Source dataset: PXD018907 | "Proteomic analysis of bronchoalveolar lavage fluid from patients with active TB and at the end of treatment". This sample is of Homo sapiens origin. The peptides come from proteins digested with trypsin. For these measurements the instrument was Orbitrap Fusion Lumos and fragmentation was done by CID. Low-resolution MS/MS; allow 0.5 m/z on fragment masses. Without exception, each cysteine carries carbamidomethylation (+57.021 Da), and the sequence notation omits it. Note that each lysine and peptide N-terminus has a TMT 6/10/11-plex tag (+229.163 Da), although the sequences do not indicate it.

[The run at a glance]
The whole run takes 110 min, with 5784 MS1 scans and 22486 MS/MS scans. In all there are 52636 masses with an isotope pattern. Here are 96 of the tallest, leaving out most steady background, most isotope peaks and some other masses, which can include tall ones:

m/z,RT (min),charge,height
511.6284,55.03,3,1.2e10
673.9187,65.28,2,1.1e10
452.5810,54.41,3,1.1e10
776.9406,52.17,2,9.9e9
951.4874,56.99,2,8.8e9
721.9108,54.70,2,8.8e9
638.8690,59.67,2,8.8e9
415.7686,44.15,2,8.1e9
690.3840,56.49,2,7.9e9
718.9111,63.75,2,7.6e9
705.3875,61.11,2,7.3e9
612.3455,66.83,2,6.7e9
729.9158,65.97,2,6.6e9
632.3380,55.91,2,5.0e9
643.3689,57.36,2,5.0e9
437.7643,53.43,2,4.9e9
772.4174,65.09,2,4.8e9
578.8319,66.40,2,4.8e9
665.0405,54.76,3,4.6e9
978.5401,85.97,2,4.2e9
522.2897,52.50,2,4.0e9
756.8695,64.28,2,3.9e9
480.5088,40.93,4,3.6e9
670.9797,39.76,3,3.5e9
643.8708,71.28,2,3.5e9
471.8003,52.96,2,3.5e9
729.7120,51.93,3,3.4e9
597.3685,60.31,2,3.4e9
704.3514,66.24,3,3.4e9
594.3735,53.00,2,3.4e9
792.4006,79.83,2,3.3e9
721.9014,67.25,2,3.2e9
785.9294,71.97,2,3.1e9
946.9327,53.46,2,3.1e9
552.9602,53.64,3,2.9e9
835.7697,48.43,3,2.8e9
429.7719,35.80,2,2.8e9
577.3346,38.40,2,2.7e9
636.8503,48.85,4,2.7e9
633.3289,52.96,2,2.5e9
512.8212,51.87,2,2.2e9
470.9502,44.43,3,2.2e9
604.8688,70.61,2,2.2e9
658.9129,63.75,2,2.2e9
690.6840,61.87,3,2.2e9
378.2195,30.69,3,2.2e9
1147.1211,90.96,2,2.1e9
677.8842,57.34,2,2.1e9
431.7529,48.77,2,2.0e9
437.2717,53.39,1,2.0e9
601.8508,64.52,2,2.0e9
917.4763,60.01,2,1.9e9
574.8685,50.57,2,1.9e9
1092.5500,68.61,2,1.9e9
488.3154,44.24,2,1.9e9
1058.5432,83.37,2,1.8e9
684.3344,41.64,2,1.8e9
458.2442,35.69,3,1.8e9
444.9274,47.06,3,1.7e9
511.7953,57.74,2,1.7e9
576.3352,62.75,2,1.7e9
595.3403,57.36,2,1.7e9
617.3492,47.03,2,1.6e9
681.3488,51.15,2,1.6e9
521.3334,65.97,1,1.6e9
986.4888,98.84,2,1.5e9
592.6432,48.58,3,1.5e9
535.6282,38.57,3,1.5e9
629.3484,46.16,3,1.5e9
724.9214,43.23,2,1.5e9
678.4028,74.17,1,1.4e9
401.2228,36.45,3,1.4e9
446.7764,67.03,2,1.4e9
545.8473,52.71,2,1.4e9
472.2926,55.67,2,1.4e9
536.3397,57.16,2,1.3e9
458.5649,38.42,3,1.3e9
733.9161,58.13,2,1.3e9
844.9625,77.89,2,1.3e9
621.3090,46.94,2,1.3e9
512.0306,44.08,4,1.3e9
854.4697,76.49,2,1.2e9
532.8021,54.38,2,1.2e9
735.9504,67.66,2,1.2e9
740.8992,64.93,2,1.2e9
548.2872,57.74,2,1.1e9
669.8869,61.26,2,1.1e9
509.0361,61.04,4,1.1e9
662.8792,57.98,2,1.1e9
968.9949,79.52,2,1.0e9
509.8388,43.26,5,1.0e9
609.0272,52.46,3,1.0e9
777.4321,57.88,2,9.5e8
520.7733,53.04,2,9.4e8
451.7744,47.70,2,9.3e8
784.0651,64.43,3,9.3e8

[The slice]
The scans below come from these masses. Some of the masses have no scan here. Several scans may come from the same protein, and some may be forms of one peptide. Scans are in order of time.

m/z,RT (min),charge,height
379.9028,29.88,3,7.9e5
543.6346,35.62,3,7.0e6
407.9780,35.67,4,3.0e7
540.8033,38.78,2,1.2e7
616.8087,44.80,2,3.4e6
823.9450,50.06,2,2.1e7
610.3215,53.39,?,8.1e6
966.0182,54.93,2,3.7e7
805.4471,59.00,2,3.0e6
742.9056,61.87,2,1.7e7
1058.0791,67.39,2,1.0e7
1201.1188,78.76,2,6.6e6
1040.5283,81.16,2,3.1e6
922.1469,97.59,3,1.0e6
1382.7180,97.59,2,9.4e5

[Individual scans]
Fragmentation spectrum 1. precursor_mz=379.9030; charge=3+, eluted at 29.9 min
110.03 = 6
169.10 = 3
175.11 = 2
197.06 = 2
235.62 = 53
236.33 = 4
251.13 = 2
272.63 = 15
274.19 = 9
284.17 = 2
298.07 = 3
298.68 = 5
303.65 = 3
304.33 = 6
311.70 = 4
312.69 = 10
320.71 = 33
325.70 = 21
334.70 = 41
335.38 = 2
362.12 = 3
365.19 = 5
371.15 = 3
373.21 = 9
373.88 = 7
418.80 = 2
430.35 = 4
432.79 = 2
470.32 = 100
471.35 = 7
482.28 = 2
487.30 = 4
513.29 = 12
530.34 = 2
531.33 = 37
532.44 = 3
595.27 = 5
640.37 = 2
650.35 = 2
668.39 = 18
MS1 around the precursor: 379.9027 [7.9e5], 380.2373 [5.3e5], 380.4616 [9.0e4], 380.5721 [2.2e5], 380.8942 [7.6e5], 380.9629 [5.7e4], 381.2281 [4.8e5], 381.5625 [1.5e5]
Candidate: TVTHPVVR
P(correct): 0.99
Source protein: Alpha-2-macroglobulin (A2M, P01023)
Labelled peaks:
110.03 = 6 = H immonium
169.10 = 3 = ?
175.11 = 2 = y(1)
197.06 = 2 = ?
235.62 = 53 = y(4)²⁺
236.33 = 4 = ?
251.13 = 2 = ?
272.63 = 15 = ?
274.19 = 9 = y(2)
284.17 = 2 = ?
298.07 = 3 = ?
298.68 = 5 = ?
303.65 = 3 = ?
304.33 = 6 = y(5)²⁺
311.70 = 4 = ?
312.69 = 10 = ?
320.71 = 33 = ?
325.70 = 21 = b(4)-H2O²⁺
334.70 = 41 = b(4)²⁺
335.38 = 2 = ?
362.12 = 3 = ?
365.19 = 5 = ?
371.15 = 3 = ?
373.21 = 9 = y(3)
373.88 = 7 = ?
418.80 = 2 = ?
430.35 = 4 = b(2)
432.79 = 2 = b(6)²⁺
470.32 = 100 = y(4)
471.35 = 7 = y(4) iso1
482.28 = 2 = b(7)²⁺
487.30 = 4 = ?
513.29 = 12 = b(3)-H2O
530.34 = 2 = ?
531.33 = 37 = b(3)
532.44 = 3 = b(3) iso1
595.27 = 5 = ?
640.37 = 2 = ?
650.35 = 2 = ?
668.39 = 18 = b(4)

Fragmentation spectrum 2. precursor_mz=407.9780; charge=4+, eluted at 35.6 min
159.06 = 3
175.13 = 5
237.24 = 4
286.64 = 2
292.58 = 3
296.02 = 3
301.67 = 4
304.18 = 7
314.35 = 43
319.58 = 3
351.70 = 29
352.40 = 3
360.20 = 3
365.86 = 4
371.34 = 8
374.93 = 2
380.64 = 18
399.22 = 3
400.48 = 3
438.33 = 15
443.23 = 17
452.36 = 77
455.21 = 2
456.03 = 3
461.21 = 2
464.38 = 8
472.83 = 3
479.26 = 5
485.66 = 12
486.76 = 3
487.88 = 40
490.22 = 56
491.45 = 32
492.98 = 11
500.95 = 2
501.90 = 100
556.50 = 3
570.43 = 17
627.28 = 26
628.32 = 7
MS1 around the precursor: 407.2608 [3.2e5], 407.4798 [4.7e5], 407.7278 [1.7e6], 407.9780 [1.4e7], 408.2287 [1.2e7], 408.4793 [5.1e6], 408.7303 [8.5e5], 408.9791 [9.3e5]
Candidate: KDNSVHWER
P(correct): 0.99
Source protein: Alpha-2-macroglobulin (A2M, P01023)
Labelled peaks:
159.06 = 3 = W immonium
175.13 = 5 = y(1)
237.24 = 4 = ?
286.64 = 2 = ?
292.58 = 3 = ?
296.02 = 3 = ?
301.67 = 4 = ?
304.18 = 7 = y(2)
314.35 = 43 = y(4)²⁺
319.58 = 3 = ?
351.70 = 29 = b(2)²⁺
352.40 = 3 = ?
360.20 = 3 = ?
365.86 = 4 = ?
371.34 = 8 = ?
374.93 = 2 = ?
380.64 = 18 = b(6)³⁺
399.22 = 3 = ?
400.48 = 3 = ?
438.33 = 15 = ?
443.23 = 17 = b(4)-H2O²⁺
452.36 = 77 = b(4)²⁺
455.21 = 2 = ?
456.03 = 3 = ?
461.21 = 2 = ?
464.38 = 8 = y(7)²⁺
472.83 = 3 = ?
479.26 = 5 = ?
485.66 = 12 = b(8)³⁺
486.76 = 3 = ?
487.88 = 40 = ?
490.22 = 56 = y(3)
491.45 = 32 = ?
492.98 = 11 = b(5)-H2O²⁺
500.95 = 2 = ?
501.90 = 100 = b(5)²⁺
556.50 = 3 = ?
570.43 = 17 = b(6)²⁺
627.28 = 26 = y(4)
628.32 = 7 = y(4) iso1

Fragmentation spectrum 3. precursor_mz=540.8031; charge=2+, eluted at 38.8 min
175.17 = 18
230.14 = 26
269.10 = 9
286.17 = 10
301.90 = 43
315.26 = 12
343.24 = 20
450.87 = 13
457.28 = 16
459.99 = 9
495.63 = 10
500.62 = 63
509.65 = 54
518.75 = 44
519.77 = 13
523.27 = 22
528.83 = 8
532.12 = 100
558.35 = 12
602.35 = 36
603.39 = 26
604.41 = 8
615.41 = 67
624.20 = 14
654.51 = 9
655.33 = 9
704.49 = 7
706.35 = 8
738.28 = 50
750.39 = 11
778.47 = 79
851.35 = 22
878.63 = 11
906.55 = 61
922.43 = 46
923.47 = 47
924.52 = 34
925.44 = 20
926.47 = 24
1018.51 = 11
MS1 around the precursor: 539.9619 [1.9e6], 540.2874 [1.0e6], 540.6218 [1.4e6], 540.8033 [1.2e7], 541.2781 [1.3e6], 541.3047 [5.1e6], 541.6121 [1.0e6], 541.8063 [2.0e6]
Candidate: LNTGYQR
P(correct): 0.99
Source protein: Alpha-2-macroglobulin (A2M, P01023)
Labelled peaks:
175.17 = 18 = y(1)
230.14 = 26 = ?
269.10 = 9 = ?
286.17 = 10 = y(2)-NH3
301.90 = 43 = ?
315.26 = 12 = a(1)
343.24 = 20 = b(1)
450.87 = 13 = ?
457.28 = 16 = b(2)
459.99 = 9 = ?
495.63 = 10 = ?
500.62 = 63 = ?
509.65 = 54 = ?
518.75 = 44 = ?
519.77 = 13 = ?
523.27 = 22 = y(4)
528.83 = 8 = ?
532.12 = 100 = precursor-H2O²⁺
558.35 = 12 = b(3)
602.35 = 36 = ?
603.39 = 26 = ?
604.41 = 8 = ?
615.41 = 67 = b(4)
624.20 = 14 = y(5)
654.51 = 9 = ?
655.33 = 9 = ?
704.49 = 7 = ?
706.35 = 8 = ?
738.28 = 50 = y(6)
750.39 = 11 = ?
778.47 = 79 = b(5)
851.35 = 22 = ?
878.63 = 11 = ?
906.55 = 61 = b(6)
922.43 = 46 = ?
923.47 = 47 = ?
924.52 = 34 = ?
925.44 = 20 = ?
926.47 = 24 = ?
1018.51 = 11 = ?

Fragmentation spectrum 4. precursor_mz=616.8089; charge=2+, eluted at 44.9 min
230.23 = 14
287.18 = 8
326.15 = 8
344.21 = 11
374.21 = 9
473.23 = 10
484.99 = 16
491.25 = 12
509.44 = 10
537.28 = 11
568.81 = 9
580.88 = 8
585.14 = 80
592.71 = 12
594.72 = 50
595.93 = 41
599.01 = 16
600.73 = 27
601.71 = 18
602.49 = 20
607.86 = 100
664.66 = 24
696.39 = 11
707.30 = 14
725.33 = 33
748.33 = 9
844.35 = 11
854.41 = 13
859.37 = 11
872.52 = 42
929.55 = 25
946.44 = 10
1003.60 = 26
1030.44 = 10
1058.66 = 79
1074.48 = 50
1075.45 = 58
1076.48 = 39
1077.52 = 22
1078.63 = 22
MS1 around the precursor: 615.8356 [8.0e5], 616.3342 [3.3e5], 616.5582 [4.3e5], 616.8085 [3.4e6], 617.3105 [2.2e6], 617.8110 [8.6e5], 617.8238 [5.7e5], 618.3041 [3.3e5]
Candidate: GSYSTFGER
P(correct): 0.99
Source protein: Alpha-2-macroglobulin (A2M, P01023) (or a close relative)
Labelled peaks:
230.23 = 14 = ?
287.18 = 8 = b(1)
326.15 = 8 = ?
344.21 = 11 = y(3)-NH3
374.21 = 9 = b(2)
473.23 = 10 = ?
484.99 = 16 = ?
491.25 = 12 = y(4)-NH3
509.44 = 10 = a(3)
537.28 = 11 = b(3)
568.81 = 9 = ?
580.88 = 8 = ?
585.14 = 80 = ?
592.71 = 12 = ?
594.72 = 50 = ?
595.93 = 41 = ?
599.01 = 16 = ?
600.73 = 27 = ?
601.71 = 18 = ?
602.49 = 20 = ?
607.86 = 100 = precursor-H2O²⁺
664.66 = 24 = ?
696.39 = 11 = y(6)
707.30 = 14 = b(5)-H2O
725.33 = 33 = b(5)
748.33 = 9 = ?
844.35 = 11 = ?
854.41 = 13 = b(6)-H2O
859.37 = 11 = y(7)
872.52 = 42 = b(6)
929.55 = 25 = b(7)
946.44 = 10 = y(8)
1003.60 = 26 = ?
1030.44 = 10 = ?
1058.66 = 79 = b(8)
1074.48 = 50 = ?
1075.45 = 58 = ?
1076.48 = 39 = ?
1077.52 = 22 = ?
1078.63 = 22 = ?

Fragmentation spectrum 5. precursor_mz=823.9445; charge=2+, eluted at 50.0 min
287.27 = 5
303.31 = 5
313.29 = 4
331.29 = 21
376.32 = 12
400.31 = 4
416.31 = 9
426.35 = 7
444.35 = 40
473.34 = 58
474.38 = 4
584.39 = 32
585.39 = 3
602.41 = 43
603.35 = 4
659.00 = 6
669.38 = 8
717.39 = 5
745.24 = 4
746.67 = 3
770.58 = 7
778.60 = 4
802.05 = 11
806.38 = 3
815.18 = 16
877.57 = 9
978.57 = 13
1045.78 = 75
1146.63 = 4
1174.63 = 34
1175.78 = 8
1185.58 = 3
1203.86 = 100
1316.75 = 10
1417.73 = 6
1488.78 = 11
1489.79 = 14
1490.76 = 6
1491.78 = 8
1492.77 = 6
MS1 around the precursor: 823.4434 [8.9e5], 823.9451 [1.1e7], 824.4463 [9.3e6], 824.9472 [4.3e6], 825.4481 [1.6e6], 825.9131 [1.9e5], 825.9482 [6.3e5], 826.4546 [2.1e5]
Candidate: TLPQTCDEPK
P(correct): 0.99
Source protein: Alpha-2-macroglobulin (A2M, P01023)
Labelled peaks:
287.27 = 5 = ?
303.31 = 5 = a(1)
313.29 = 4 = ?
331.29 = 21 = b(1)
376.32 = 12 = y(1)
400.31 = 4 = ?
416.31 = 9 = a(2)
426.35 = 7 = b(2)-H2O
444.35 = 40 = b(2)
473.34 = 58 = y(2)
474.38 = 4 = y(2) iso1
584.39 = 32 = y(3)-H2O
585.39 = 3 = ?
602.41 = 43 = y(3)
603.35 = 4 = y(3) iso1
659.00 = 6 = y(9)²⁺
669.38 = 8 = b(4)
717.39 = 5 = y(4)
745.24 = 4 = ?
746.67 = 3 = ?
770.58 = 7 = b(5)
778.60 = 4 = ?
802.05 = 11 = ?
806.38 = 3 = ?
815.18 = 16 = precursor-H2O²⁺
877.57 = 9 = y(5)
978.57 = 13 = y(6)
1045.78 = 75 = b(7)
1146.63 = 4 = a(8)
1174.63 = 34 = b(8)
1175.78 = 8 = b(8) iso1
1185.58 = 3 = y(8)-H2O
1203.86 = 100 = y(8)
1316.75 = 10 = y(9)
1417.73 = 6 = ?
1488.78 = 11 = ?
1489.79 = 14 = ?
1490.76 = 6 = ?
1491.78 = 8 = ?
1492.77 = 6 = ?

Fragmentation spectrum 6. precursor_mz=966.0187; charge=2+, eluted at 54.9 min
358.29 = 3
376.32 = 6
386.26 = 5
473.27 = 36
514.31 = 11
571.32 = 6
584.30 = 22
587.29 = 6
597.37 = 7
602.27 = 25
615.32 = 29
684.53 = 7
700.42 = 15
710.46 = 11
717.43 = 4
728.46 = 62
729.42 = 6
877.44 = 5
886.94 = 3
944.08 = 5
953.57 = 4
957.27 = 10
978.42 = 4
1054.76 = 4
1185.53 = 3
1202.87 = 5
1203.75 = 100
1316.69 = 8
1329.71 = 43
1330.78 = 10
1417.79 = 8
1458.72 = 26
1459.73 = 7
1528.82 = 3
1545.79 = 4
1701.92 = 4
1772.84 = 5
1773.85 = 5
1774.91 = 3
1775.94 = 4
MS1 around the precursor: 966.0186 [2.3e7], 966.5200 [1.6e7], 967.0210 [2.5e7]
Compared with scan 5, the neutral mass is about 284.15 Da heavier. Recurring here: that scan's y(1), y(2), y(4), y(5), y(6), y(8) and y(9). Shifted by that mass: that scan's b(1) to 615.32 (b(4) here), b(2) to 728.46 (b(5) here), b(4) to 953.57 (b(7) here), b(5) to 1054.76 (b(8) here), b(7) to 1329.71 (b(10) here).
Candidate: GVQTLPQTCDEPK
P(correct): 0.99
Source protein: Alpha-2-macroglobulin (A2M, P01023)
Labelled peaks:
358.29 = 3 = ?
376.32 = 6 = y(1)
386.26 = 5 = b(2)
473.27 = 36 = y(2)
514.31 = 11 = b(3)
571.32 = 6 = ?
584.30 = 22 = y(3)-H2O
587.29 = 6 = a(4)
597.37 = 7 = b(4)-H2O
602.27 = 25 = y(3) or y(8)²⁺
615.32 = 29 = b(4)
684.53 = 7 = ?
700.42 = 15 = a(5) or y(4)-NH3
710.46 = 11 = b(5)-H2O
717.43 = 4 = y(4)
728.46 = 62 = b(5)
729.42 = 6 = b(5) iso1
877.44 = 5 = y(5)
886.94 = 3 = ?
944.08 = 5 = ?
953.57 = 4 = b(7)
957.27 = 10 = precursor-H2O²⁺
978.42 = 4 = y(6)
1054.76 = 4 = b(8)
1185.53 = 3 = y(8)-H2O
1202.87 = 5 = ?
1203.75 = 100 = y(8)
1316.69 = 8 = y(9)
1329.71 = 43 = b(10)
1330.78 = 10 = b(10) iso1
1417.79 = 8 = y(10)
1458.72 = 26 = b(11)
1459.73 = 7 = b(11) iso1
1528.82 = 3 = y(11)-NH3
1545.79 = 4 = y(11)
1701.92 = 4 = ?
1772.84 = 5 = ?
1773.85 = 5 = ?
1774.91 = 3 = ?
1775.94 = 4 = ?

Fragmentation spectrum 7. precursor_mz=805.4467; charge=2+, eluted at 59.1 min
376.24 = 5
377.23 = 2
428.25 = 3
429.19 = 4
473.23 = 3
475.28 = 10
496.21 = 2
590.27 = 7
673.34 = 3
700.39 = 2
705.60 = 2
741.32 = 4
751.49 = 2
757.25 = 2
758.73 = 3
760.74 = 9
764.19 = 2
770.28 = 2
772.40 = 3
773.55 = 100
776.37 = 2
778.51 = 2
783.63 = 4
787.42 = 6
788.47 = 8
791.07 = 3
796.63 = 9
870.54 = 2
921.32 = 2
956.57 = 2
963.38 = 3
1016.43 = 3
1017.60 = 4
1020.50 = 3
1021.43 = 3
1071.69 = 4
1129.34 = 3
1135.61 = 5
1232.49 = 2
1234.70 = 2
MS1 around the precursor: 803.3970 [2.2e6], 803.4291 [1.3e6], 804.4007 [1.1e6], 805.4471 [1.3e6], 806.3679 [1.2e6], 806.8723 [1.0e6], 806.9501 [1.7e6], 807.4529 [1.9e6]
Candidate: SASN[Deamidated]M[Oxidation]AIVDVK
P(correct): 0.50
Source protein: Alpha-2-macroglobulin (A2M, P01023), if the peptide is right
Labelled peaks:
376.24 = 5 = y(1)
377.23 = 2 = ?
428.25 = 3 = ?
429.19 = 4 = ?
473.23 = 3 = ?
475.28 = 10 = b(3) or y(2)
496.21 = 2 = ?
590.27 = 7 = ?
673.34 = 3 = ?
700.39 = 2 = ?
705.60 = 2 = ?
741.32 = 4 = ?
751.49 = 2 = ?
757.25 = 2 = ?
758.73 = 3 = ?
760.74 = 9 = ?
764.19 = 2 = ?
770.28 = 2 = ?
772.40 = 3 = ?
773.55 = 100 = ?
776.37 = 2 = ?
778.51 = 2 = ?
783.63 = 4 = ?
787.42 = 6 = ?
788.47 = 8 = ?
791.07 = 3 = ?
796.63 = 9 = precursor-H2O²⁺
870.54 = 2 = ?
921.32 = 2 = b(7)
956.57 = 2 = ?
963.38 = 3 = ?
1016.43 = 3 = ?
1017.60 = 4 = ?
1020.50 = 3 = ?
1021.43 = 3 = ?
1071.69 = 4 = ?
1129.34 = 3 = ?
1135.61 = 5 = ?
1232.49 = 2 = ?
1234.70 = 2 = ?

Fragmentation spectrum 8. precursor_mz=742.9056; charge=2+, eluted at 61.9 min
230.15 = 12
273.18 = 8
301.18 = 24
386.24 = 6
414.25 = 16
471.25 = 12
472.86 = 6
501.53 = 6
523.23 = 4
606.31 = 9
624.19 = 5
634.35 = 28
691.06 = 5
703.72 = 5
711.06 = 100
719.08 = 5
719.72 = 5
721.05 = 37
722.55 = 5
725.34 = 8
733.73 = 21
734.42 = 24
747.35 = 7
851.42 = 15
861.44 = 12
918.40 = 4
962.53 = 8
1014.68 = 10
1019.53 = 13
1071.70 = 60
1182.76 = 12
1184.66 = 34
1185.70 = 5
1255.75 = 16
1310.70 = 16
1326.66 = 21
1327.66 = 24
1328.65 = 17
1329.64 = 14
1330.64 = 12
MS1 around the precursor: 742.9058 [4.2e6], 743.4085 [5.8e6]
Compared with scan 3, this peptide measures about 404.21 Da heavier. The peaks in common include scan 3's y(4) and y(5). Shifted by that mass: that scan's b(1) to 747.35 (b(5) here), b(2) to 861.44 (b(6) here), b(3) to 962.53 (b(7) here), b(4) to 1019.53 (b(8) here), b(6) to 1310.70 (b(10) here).
Candidate: AIGYLNTGYQR
P(correct): 0.99
Source protein: Alpha-2-macroglobulin (A2M, P01023)
Labelled peaks:
230.15 = 12 = ?
273.18 = 8 = a(1)
301.18 = 24 = b(1)
386.24 = 6 = a(2)
414.25 = 16 = b(2)
471.25 = 12 = b(3)
472.86 = 6 = ?
501.53 = 6 = ?
523.23 = 4 = y(4)
606.31 = 9 = a(4) or y(5)-H2O
624.19 = 5 = y(5)
634.35 = 28 = b(4)
691.06 = 5 = ?
703.72 = 5 = ?
711.06 = 100 = ?
719.08 = 5 = ?
719.72 = 5 = ?
721.05 = 37 = ?
722.55 = 5 = ?
725.34 = 8 = ?
733.73 = 21 = precursor-H2O²⁺
734.42 = 24 = ?
747.35 = 7 = b(5)
851.42 = 15 = y(7)
861.44 = 12 = b(6)
918.40 = 4 = ?
962.53 = 8 = b(7)
1014.68 = 10 = y(8)
1019.53 = 13 = b(8)
1071.70 = 60 = y(9)
1182.76 = 12 = ?
1184.66 = 34 = y(10)
1185.70 = 5 = y(10) iso1
1255.75 = 16 = ?
1310.70 = 16 = b(10)
1326.66 = 21 = ?
1327.66 = 24 = ?
1328.65 = 17 = ?
1329.64 = 14 = ?
1330.64 = 12 = ?

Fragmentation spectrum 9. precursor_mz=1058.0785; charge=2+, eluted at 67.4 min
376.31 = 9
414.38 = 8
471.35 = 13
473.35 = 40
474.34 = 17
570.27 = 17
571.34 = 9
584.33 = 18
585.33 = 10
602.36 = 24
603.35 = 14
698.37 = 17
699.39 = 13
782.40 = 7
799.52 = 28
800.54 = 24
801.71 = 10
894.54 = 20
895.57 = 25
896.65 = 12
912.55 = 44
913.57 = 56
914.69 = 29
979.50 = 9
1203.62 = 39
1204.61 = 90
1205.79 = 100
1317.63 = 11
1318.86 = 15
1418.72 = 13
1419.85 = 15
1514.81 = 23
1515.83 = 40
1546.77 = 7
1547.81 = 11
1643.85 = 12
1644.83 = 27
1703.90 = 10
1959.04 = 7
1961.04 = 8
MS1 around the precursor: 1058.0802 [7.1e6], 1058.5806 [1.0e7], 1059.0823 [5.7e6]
Compared with scan 6, the neutral mass is about 184.12 Da heavier. The peaks in common include scan 6's y(1), y(2) and y(8). Moved by the same mass: that scan's b(2) to 570.27 (b(4) here), b(3) to 698.37 (b(5) here), b(4) to 799.52 (b(6) here), b(5) to 912.55 (b(7) here).
Candidate: ALGVQTLPQTCDEPK
P(correct): 0.99
Source protein: Alpha-2-macroglobulin (A2M, P01023)
Labelled peaks:
376.31 = 9 = y(1)
414.38 = 8 = b(2)
471.35 = 13 = b(3)
473.35 = 40 = y(2)
474.34 = 17 = y(2) iso1
570.27 = 17 = b(4)
571.34 = 9 = ?
584.33 = 18 = y(3)-H2O
585.33 = 10 = ?
602.36 = 24 = y(3)
603.35 = 14 = ?
698.37 = 17 = b(5)
699.39 = 13 = ?
782.40 = 7 = b(6)-NH3
799.52 = 28 = b(6)
800.54 = 24 = ?
801.71 = 10 = ?
894.54 = 20 = b(7)-H2O
895.57 = 25 = b(7)-NH3
896.65 = 12 = b(7)-NH3 iso1
912.55 = 44 = b(7)
913.57 = 56 = ?
914.69 = 29 = ?
979.50 = 9 = ?
1203.62 = 39 = y(8)
1204.61 = 90 = ?
1205.79 = 100 = ?
1317.63 = 11 = ?
1318.86 = 15 = ?
1418.72 = 13 = ?
1419.85 = 15 = ?
1514.81 = 23 = ?
1515.83 = 40 = ?
1546.77 = 7 = ?
1547.81 = 11 = ?
1643.85 = 12 = ?
1644.83 = 27 = y(12)
1703.90 = 10 = ?
1959.04 = 7 = ?
1961.04 = 8 = ?

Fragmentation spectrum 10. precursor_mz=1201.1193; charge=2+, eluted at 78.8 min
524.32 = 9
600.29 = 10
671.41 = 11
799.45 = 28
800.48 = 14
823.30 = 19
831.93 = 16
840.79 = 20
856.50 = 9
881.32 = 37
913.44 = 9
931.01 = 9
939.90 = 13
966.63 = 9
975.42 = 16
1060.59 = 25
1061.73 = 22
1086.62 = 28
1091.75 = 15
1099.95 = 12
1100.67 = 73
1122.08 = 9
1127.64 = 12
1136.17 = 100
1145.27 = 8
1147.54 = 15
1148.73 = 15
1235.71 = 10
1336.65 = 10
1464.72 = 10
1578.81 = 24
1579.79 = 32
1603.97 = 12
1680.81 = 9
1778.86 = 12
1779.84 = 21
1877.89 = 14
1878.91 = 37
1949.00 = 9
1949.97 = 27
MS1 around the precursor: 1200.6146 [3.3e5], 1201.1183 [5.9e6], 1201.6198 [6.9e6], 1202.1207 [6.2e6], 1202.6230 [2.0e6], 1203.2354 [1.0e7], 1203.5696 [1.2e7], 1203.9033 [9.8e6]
Candidate: QQNAQGGFSSTQDTVVALHAL
P(correct): 0.99
Source protein: Alpha-2-macroglobulin (A2M, P01023) (or a close relative)
Labelled peaks:
524.32 = 9 = y(5)
600.29 = 10 = b(3)
671.41 = 11 = b(4)
799.45 = 28 = b(5)
800.48 = 14 = b(5) iso1
823.30 = 19 = ?
831.93 = 16 = ?
840.79 = 20 = ?
856.50 = 9 = b(6)
881.32 = 37 = ?
913.44 = 9 = b(7)
931.01 = 9 = ?
939.90 = 13 = ?
966.63 = 9 = ?
975.42 = 16 = ?
1060.59 = 25 = b(8)
1061.73 = 22 = ?
1086.62 = 28 = ?
1091.75 = 15 = ?
1099.95 = 12 = ?
1100.67 = 73 = ?
1122.08 = 9 = ?
1127.64 = 12 = ?
1136.17 = 100 = ?
1145.27 = 8 = ?
1147.54 = 15 = b(9)
1148.73 = 15 = ?
1235.71 = 10 = ?
1336.65 = 10 = ?
1464.72 = 10 = ?
1578.81 = 24 = b(13)
1579.79 = 32 = ?
1603.97 = 12 = ?
1680.81 = 9 = ?
1778.86 = 12 = b(15)
1779.84 = 21 = ?
1877.89 = 14 = b(16)
1878.91 = 37 = ?
1949.00 = 9 = b(17)
1949.97 = 27 = ?

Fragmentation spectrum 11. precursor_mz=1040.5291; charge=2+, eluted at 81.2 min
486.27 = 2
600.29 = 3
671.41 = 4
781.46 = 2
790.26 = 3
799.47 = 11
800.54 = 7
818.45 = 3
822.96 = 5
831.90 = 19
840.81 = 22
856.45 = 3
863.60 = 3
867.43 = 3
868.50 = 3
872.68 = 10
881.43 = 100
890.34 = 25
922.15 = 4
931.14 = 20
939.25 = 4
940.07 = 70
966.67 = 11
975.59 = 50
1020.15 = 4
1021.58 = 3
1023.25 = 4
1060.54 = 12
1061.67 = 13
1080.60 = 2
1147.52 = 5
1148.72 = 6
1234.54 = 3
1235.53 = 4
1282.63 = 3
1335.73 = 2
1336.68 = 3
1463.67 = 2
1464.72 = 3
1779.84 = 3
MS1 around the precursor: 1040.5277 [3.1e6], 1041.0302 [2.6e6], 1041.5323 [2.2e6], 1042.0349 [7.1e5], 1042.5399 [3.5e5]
Compared with scan 10, the neutral mass is about 321.18 Da lighter. Recurring here: that scan's b(3), b(4), b(5), b(6), b(8) and b(9).
Candidate: QQNAQGGFSSTQDTVVAL
P(correct): 0.90
Source protein: Alpha-2-macroglobulin (A2M, P01023) (or a close relative)
Labelled peaks:
486.27 = 2 = b(2)
600.29 = 3 = b(3)
671.41 = 4 = b(4)
781.46 = 2 = b(5)-H2O
790.26 = 3 = ?
799.47 = 11 = b(5)
800.54 = 7 = b(5) iso1
818.45 = 3 = ?
822.96 = 5 = ?
831.90 = 19 = ?
840.81 = 22 = ?
856.45 = 3 = b(6)
863.60 = 3 = ?
867.43 = 3 = ?
868.50 = 3 = ?
872.68 = 10 = ?
881.43 = 100 = ?
890.34 = 25 = ?
922.15 = 4 = ?
931.14 = 20 = ?
939.25 = 4 = ?
940.07 = 70 = ?
966.67 = 11 = ?
975.59 = 50 = ?
1020.15 = 4 = ?
1021.58 = 3 = ?
1023.25 = 4 = ?
1060.54 = 12 = b(8)
1061.67 = 13 = ?
1080.60 = 2 = ?
1147.52 = 5 = b(9)
1148.72 = 6 = ?
1234.54 = 3 = b(10)
1235.53 = 4 = ?
1282.63 = 3 = ?
1335.73 = 2 = b(11)
1336.68 = 3 = ?
1463.67 = 2 = ?
1464.72 = 3 = ?
1779.84 = 3 = ?

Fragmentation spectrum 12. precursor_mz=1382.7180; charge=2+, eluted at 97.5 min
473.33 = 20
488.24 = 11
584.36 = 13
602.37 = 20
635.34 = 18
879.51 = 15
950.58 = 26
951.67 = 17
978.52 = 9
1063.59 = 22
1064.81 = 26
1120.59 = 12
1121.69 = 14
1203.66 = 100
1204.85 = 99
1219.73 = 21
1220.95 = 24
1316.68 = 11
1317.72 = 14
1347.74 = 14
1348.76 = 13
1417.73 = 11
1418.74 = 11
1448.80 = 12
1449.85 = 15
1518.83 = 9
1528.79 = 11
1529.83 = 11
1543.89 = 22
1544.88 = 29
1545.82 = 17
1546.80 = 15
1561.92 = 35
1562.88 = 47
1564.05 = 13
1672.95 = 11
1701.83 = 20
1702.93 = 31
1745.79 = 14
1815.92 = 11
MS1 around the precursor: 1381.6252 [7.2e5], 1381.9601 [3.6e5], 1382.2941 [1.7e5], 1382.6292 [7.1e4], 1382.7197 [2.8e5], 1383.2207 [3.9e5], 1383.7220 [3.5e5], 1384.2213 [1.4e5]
Against scan 9, this peptide measures about 649.28 Da heavier. Recurring here: that scan's y(2), y(3) and y(8). Shifted by that mass: scan 9's b(2) to 1063.59 (b(7) here), b(3) to 1120.59 (b(8) here), b(4) to 1219.73 (b(9) here), b(5) to 1347.74 (b(10) here), b(6) to 1448.80 (b(11) here).
Candidate: EEFPFALGVQTLPQTCDEPK
P(correct): 0.99
Source protein: Alpha-2-macroglobulin (A2M, P01023)
Labelled peaks:
473.33 = 20 = y(2)
488.24 = 11 = b(2)
584.36 = 13 = y(3)-H2O
602.37 = 20 = y(3)
635.34 = 18 = b(3)
879.51 = 15 = b(5)
950.58 = 26 = b(6)
951.67 = 17 = b(6) iso1
978.52 = 9 = y(6)
1063.59 = 22 = b(7)
1064.81 = 26 = ?
1120.59 = 12 = b(8)
1121.69 = 14 = ?
1203.66 = 100 = y(8)
1204.85 = 99 = ?
1219.73 = 21 = b(9)
1220.95 = 24 = ?
1316.68 = 11 = y(9)
1317.72 = 14 = ?
1347.74 = 14 = b(10)
1348.76 = 13 = b(10) iso1
1417.73 = 11 = y(10)
1418.74 = 11 = y(10) iso1
1448.80 = 12 = b(11)
1449.85 = 15 = ?
1518.83 = 9 = ?
1528.79 = 11 = y(11)-NH3
1529.83 = 11 = y(11)-NH3 iso1
1543.89 = 22 = b(12)-H2O
1544.88 = 29 = b(12)-NH3
1545.82 = 17 = y(11)
1546.80 = 15 = y(11) iso1
1561.92 = 35 = b(12)
1562.88 = 47 = ?
1564.05 = 13 = ?
1672.95 = 11 = ?
1701.83 = 20 = y(13)
1702.93 = 31 = ?
1745.79 = 14 = ?
1815.92 = 11 = ?

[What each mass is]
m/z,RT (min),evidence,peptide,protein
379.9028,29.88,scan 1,TVTHPVVR,A2M
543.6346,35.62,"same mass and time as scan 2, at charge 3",KDNSVHWER,A2M
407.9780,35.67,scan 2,KDNSVHWER,A2M
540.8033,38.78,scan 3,LNTGYQR,A2M
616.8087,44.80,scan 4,GSYSTFGER,A2M (or a close relative)
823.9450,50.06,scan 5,TLPQTCDEPK,A2M
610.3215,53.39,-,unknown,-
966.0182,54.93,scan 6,GVQTLPQTCDEPK,A2M
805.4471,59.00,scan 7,SASN[Deamidated]M[Oxidation]AIVDVK (uncertain),"A2M, if the peptide is right"
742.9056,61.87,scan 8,AIGYLNTGYQR,A2M
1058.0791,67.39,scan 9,ALGVQTLPQTCDEPK,A2M
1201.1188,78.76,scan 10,QQNAQGGFSSTQDTVVALHAL,A2M (or a close relative)
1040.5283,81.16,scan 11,QQNAQGGFSSTQDTVVAL,A2M (or a close relative)
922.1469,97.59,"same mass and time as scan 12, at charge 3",EEFPFALGVQTLPQTCDEPK,A2M
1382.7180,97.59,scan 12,EEFPFALGVQTLPQTCDEPK,A2M

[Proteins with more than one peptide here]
- Scans 1, 2, 3, 4, 5, 6, 8, 9, 10, 11 and 12: 11 peptides of Alpha-2-macroglobulin (A2M, P01023). These scans cover residues 1004-1014, 1023-1031, 1115-1122, 1177-1185, 1241-1261 and 1337-1356 of its 1474 residues. 3 of the peptides could also come from a close relative. Scan 7 may belong here too.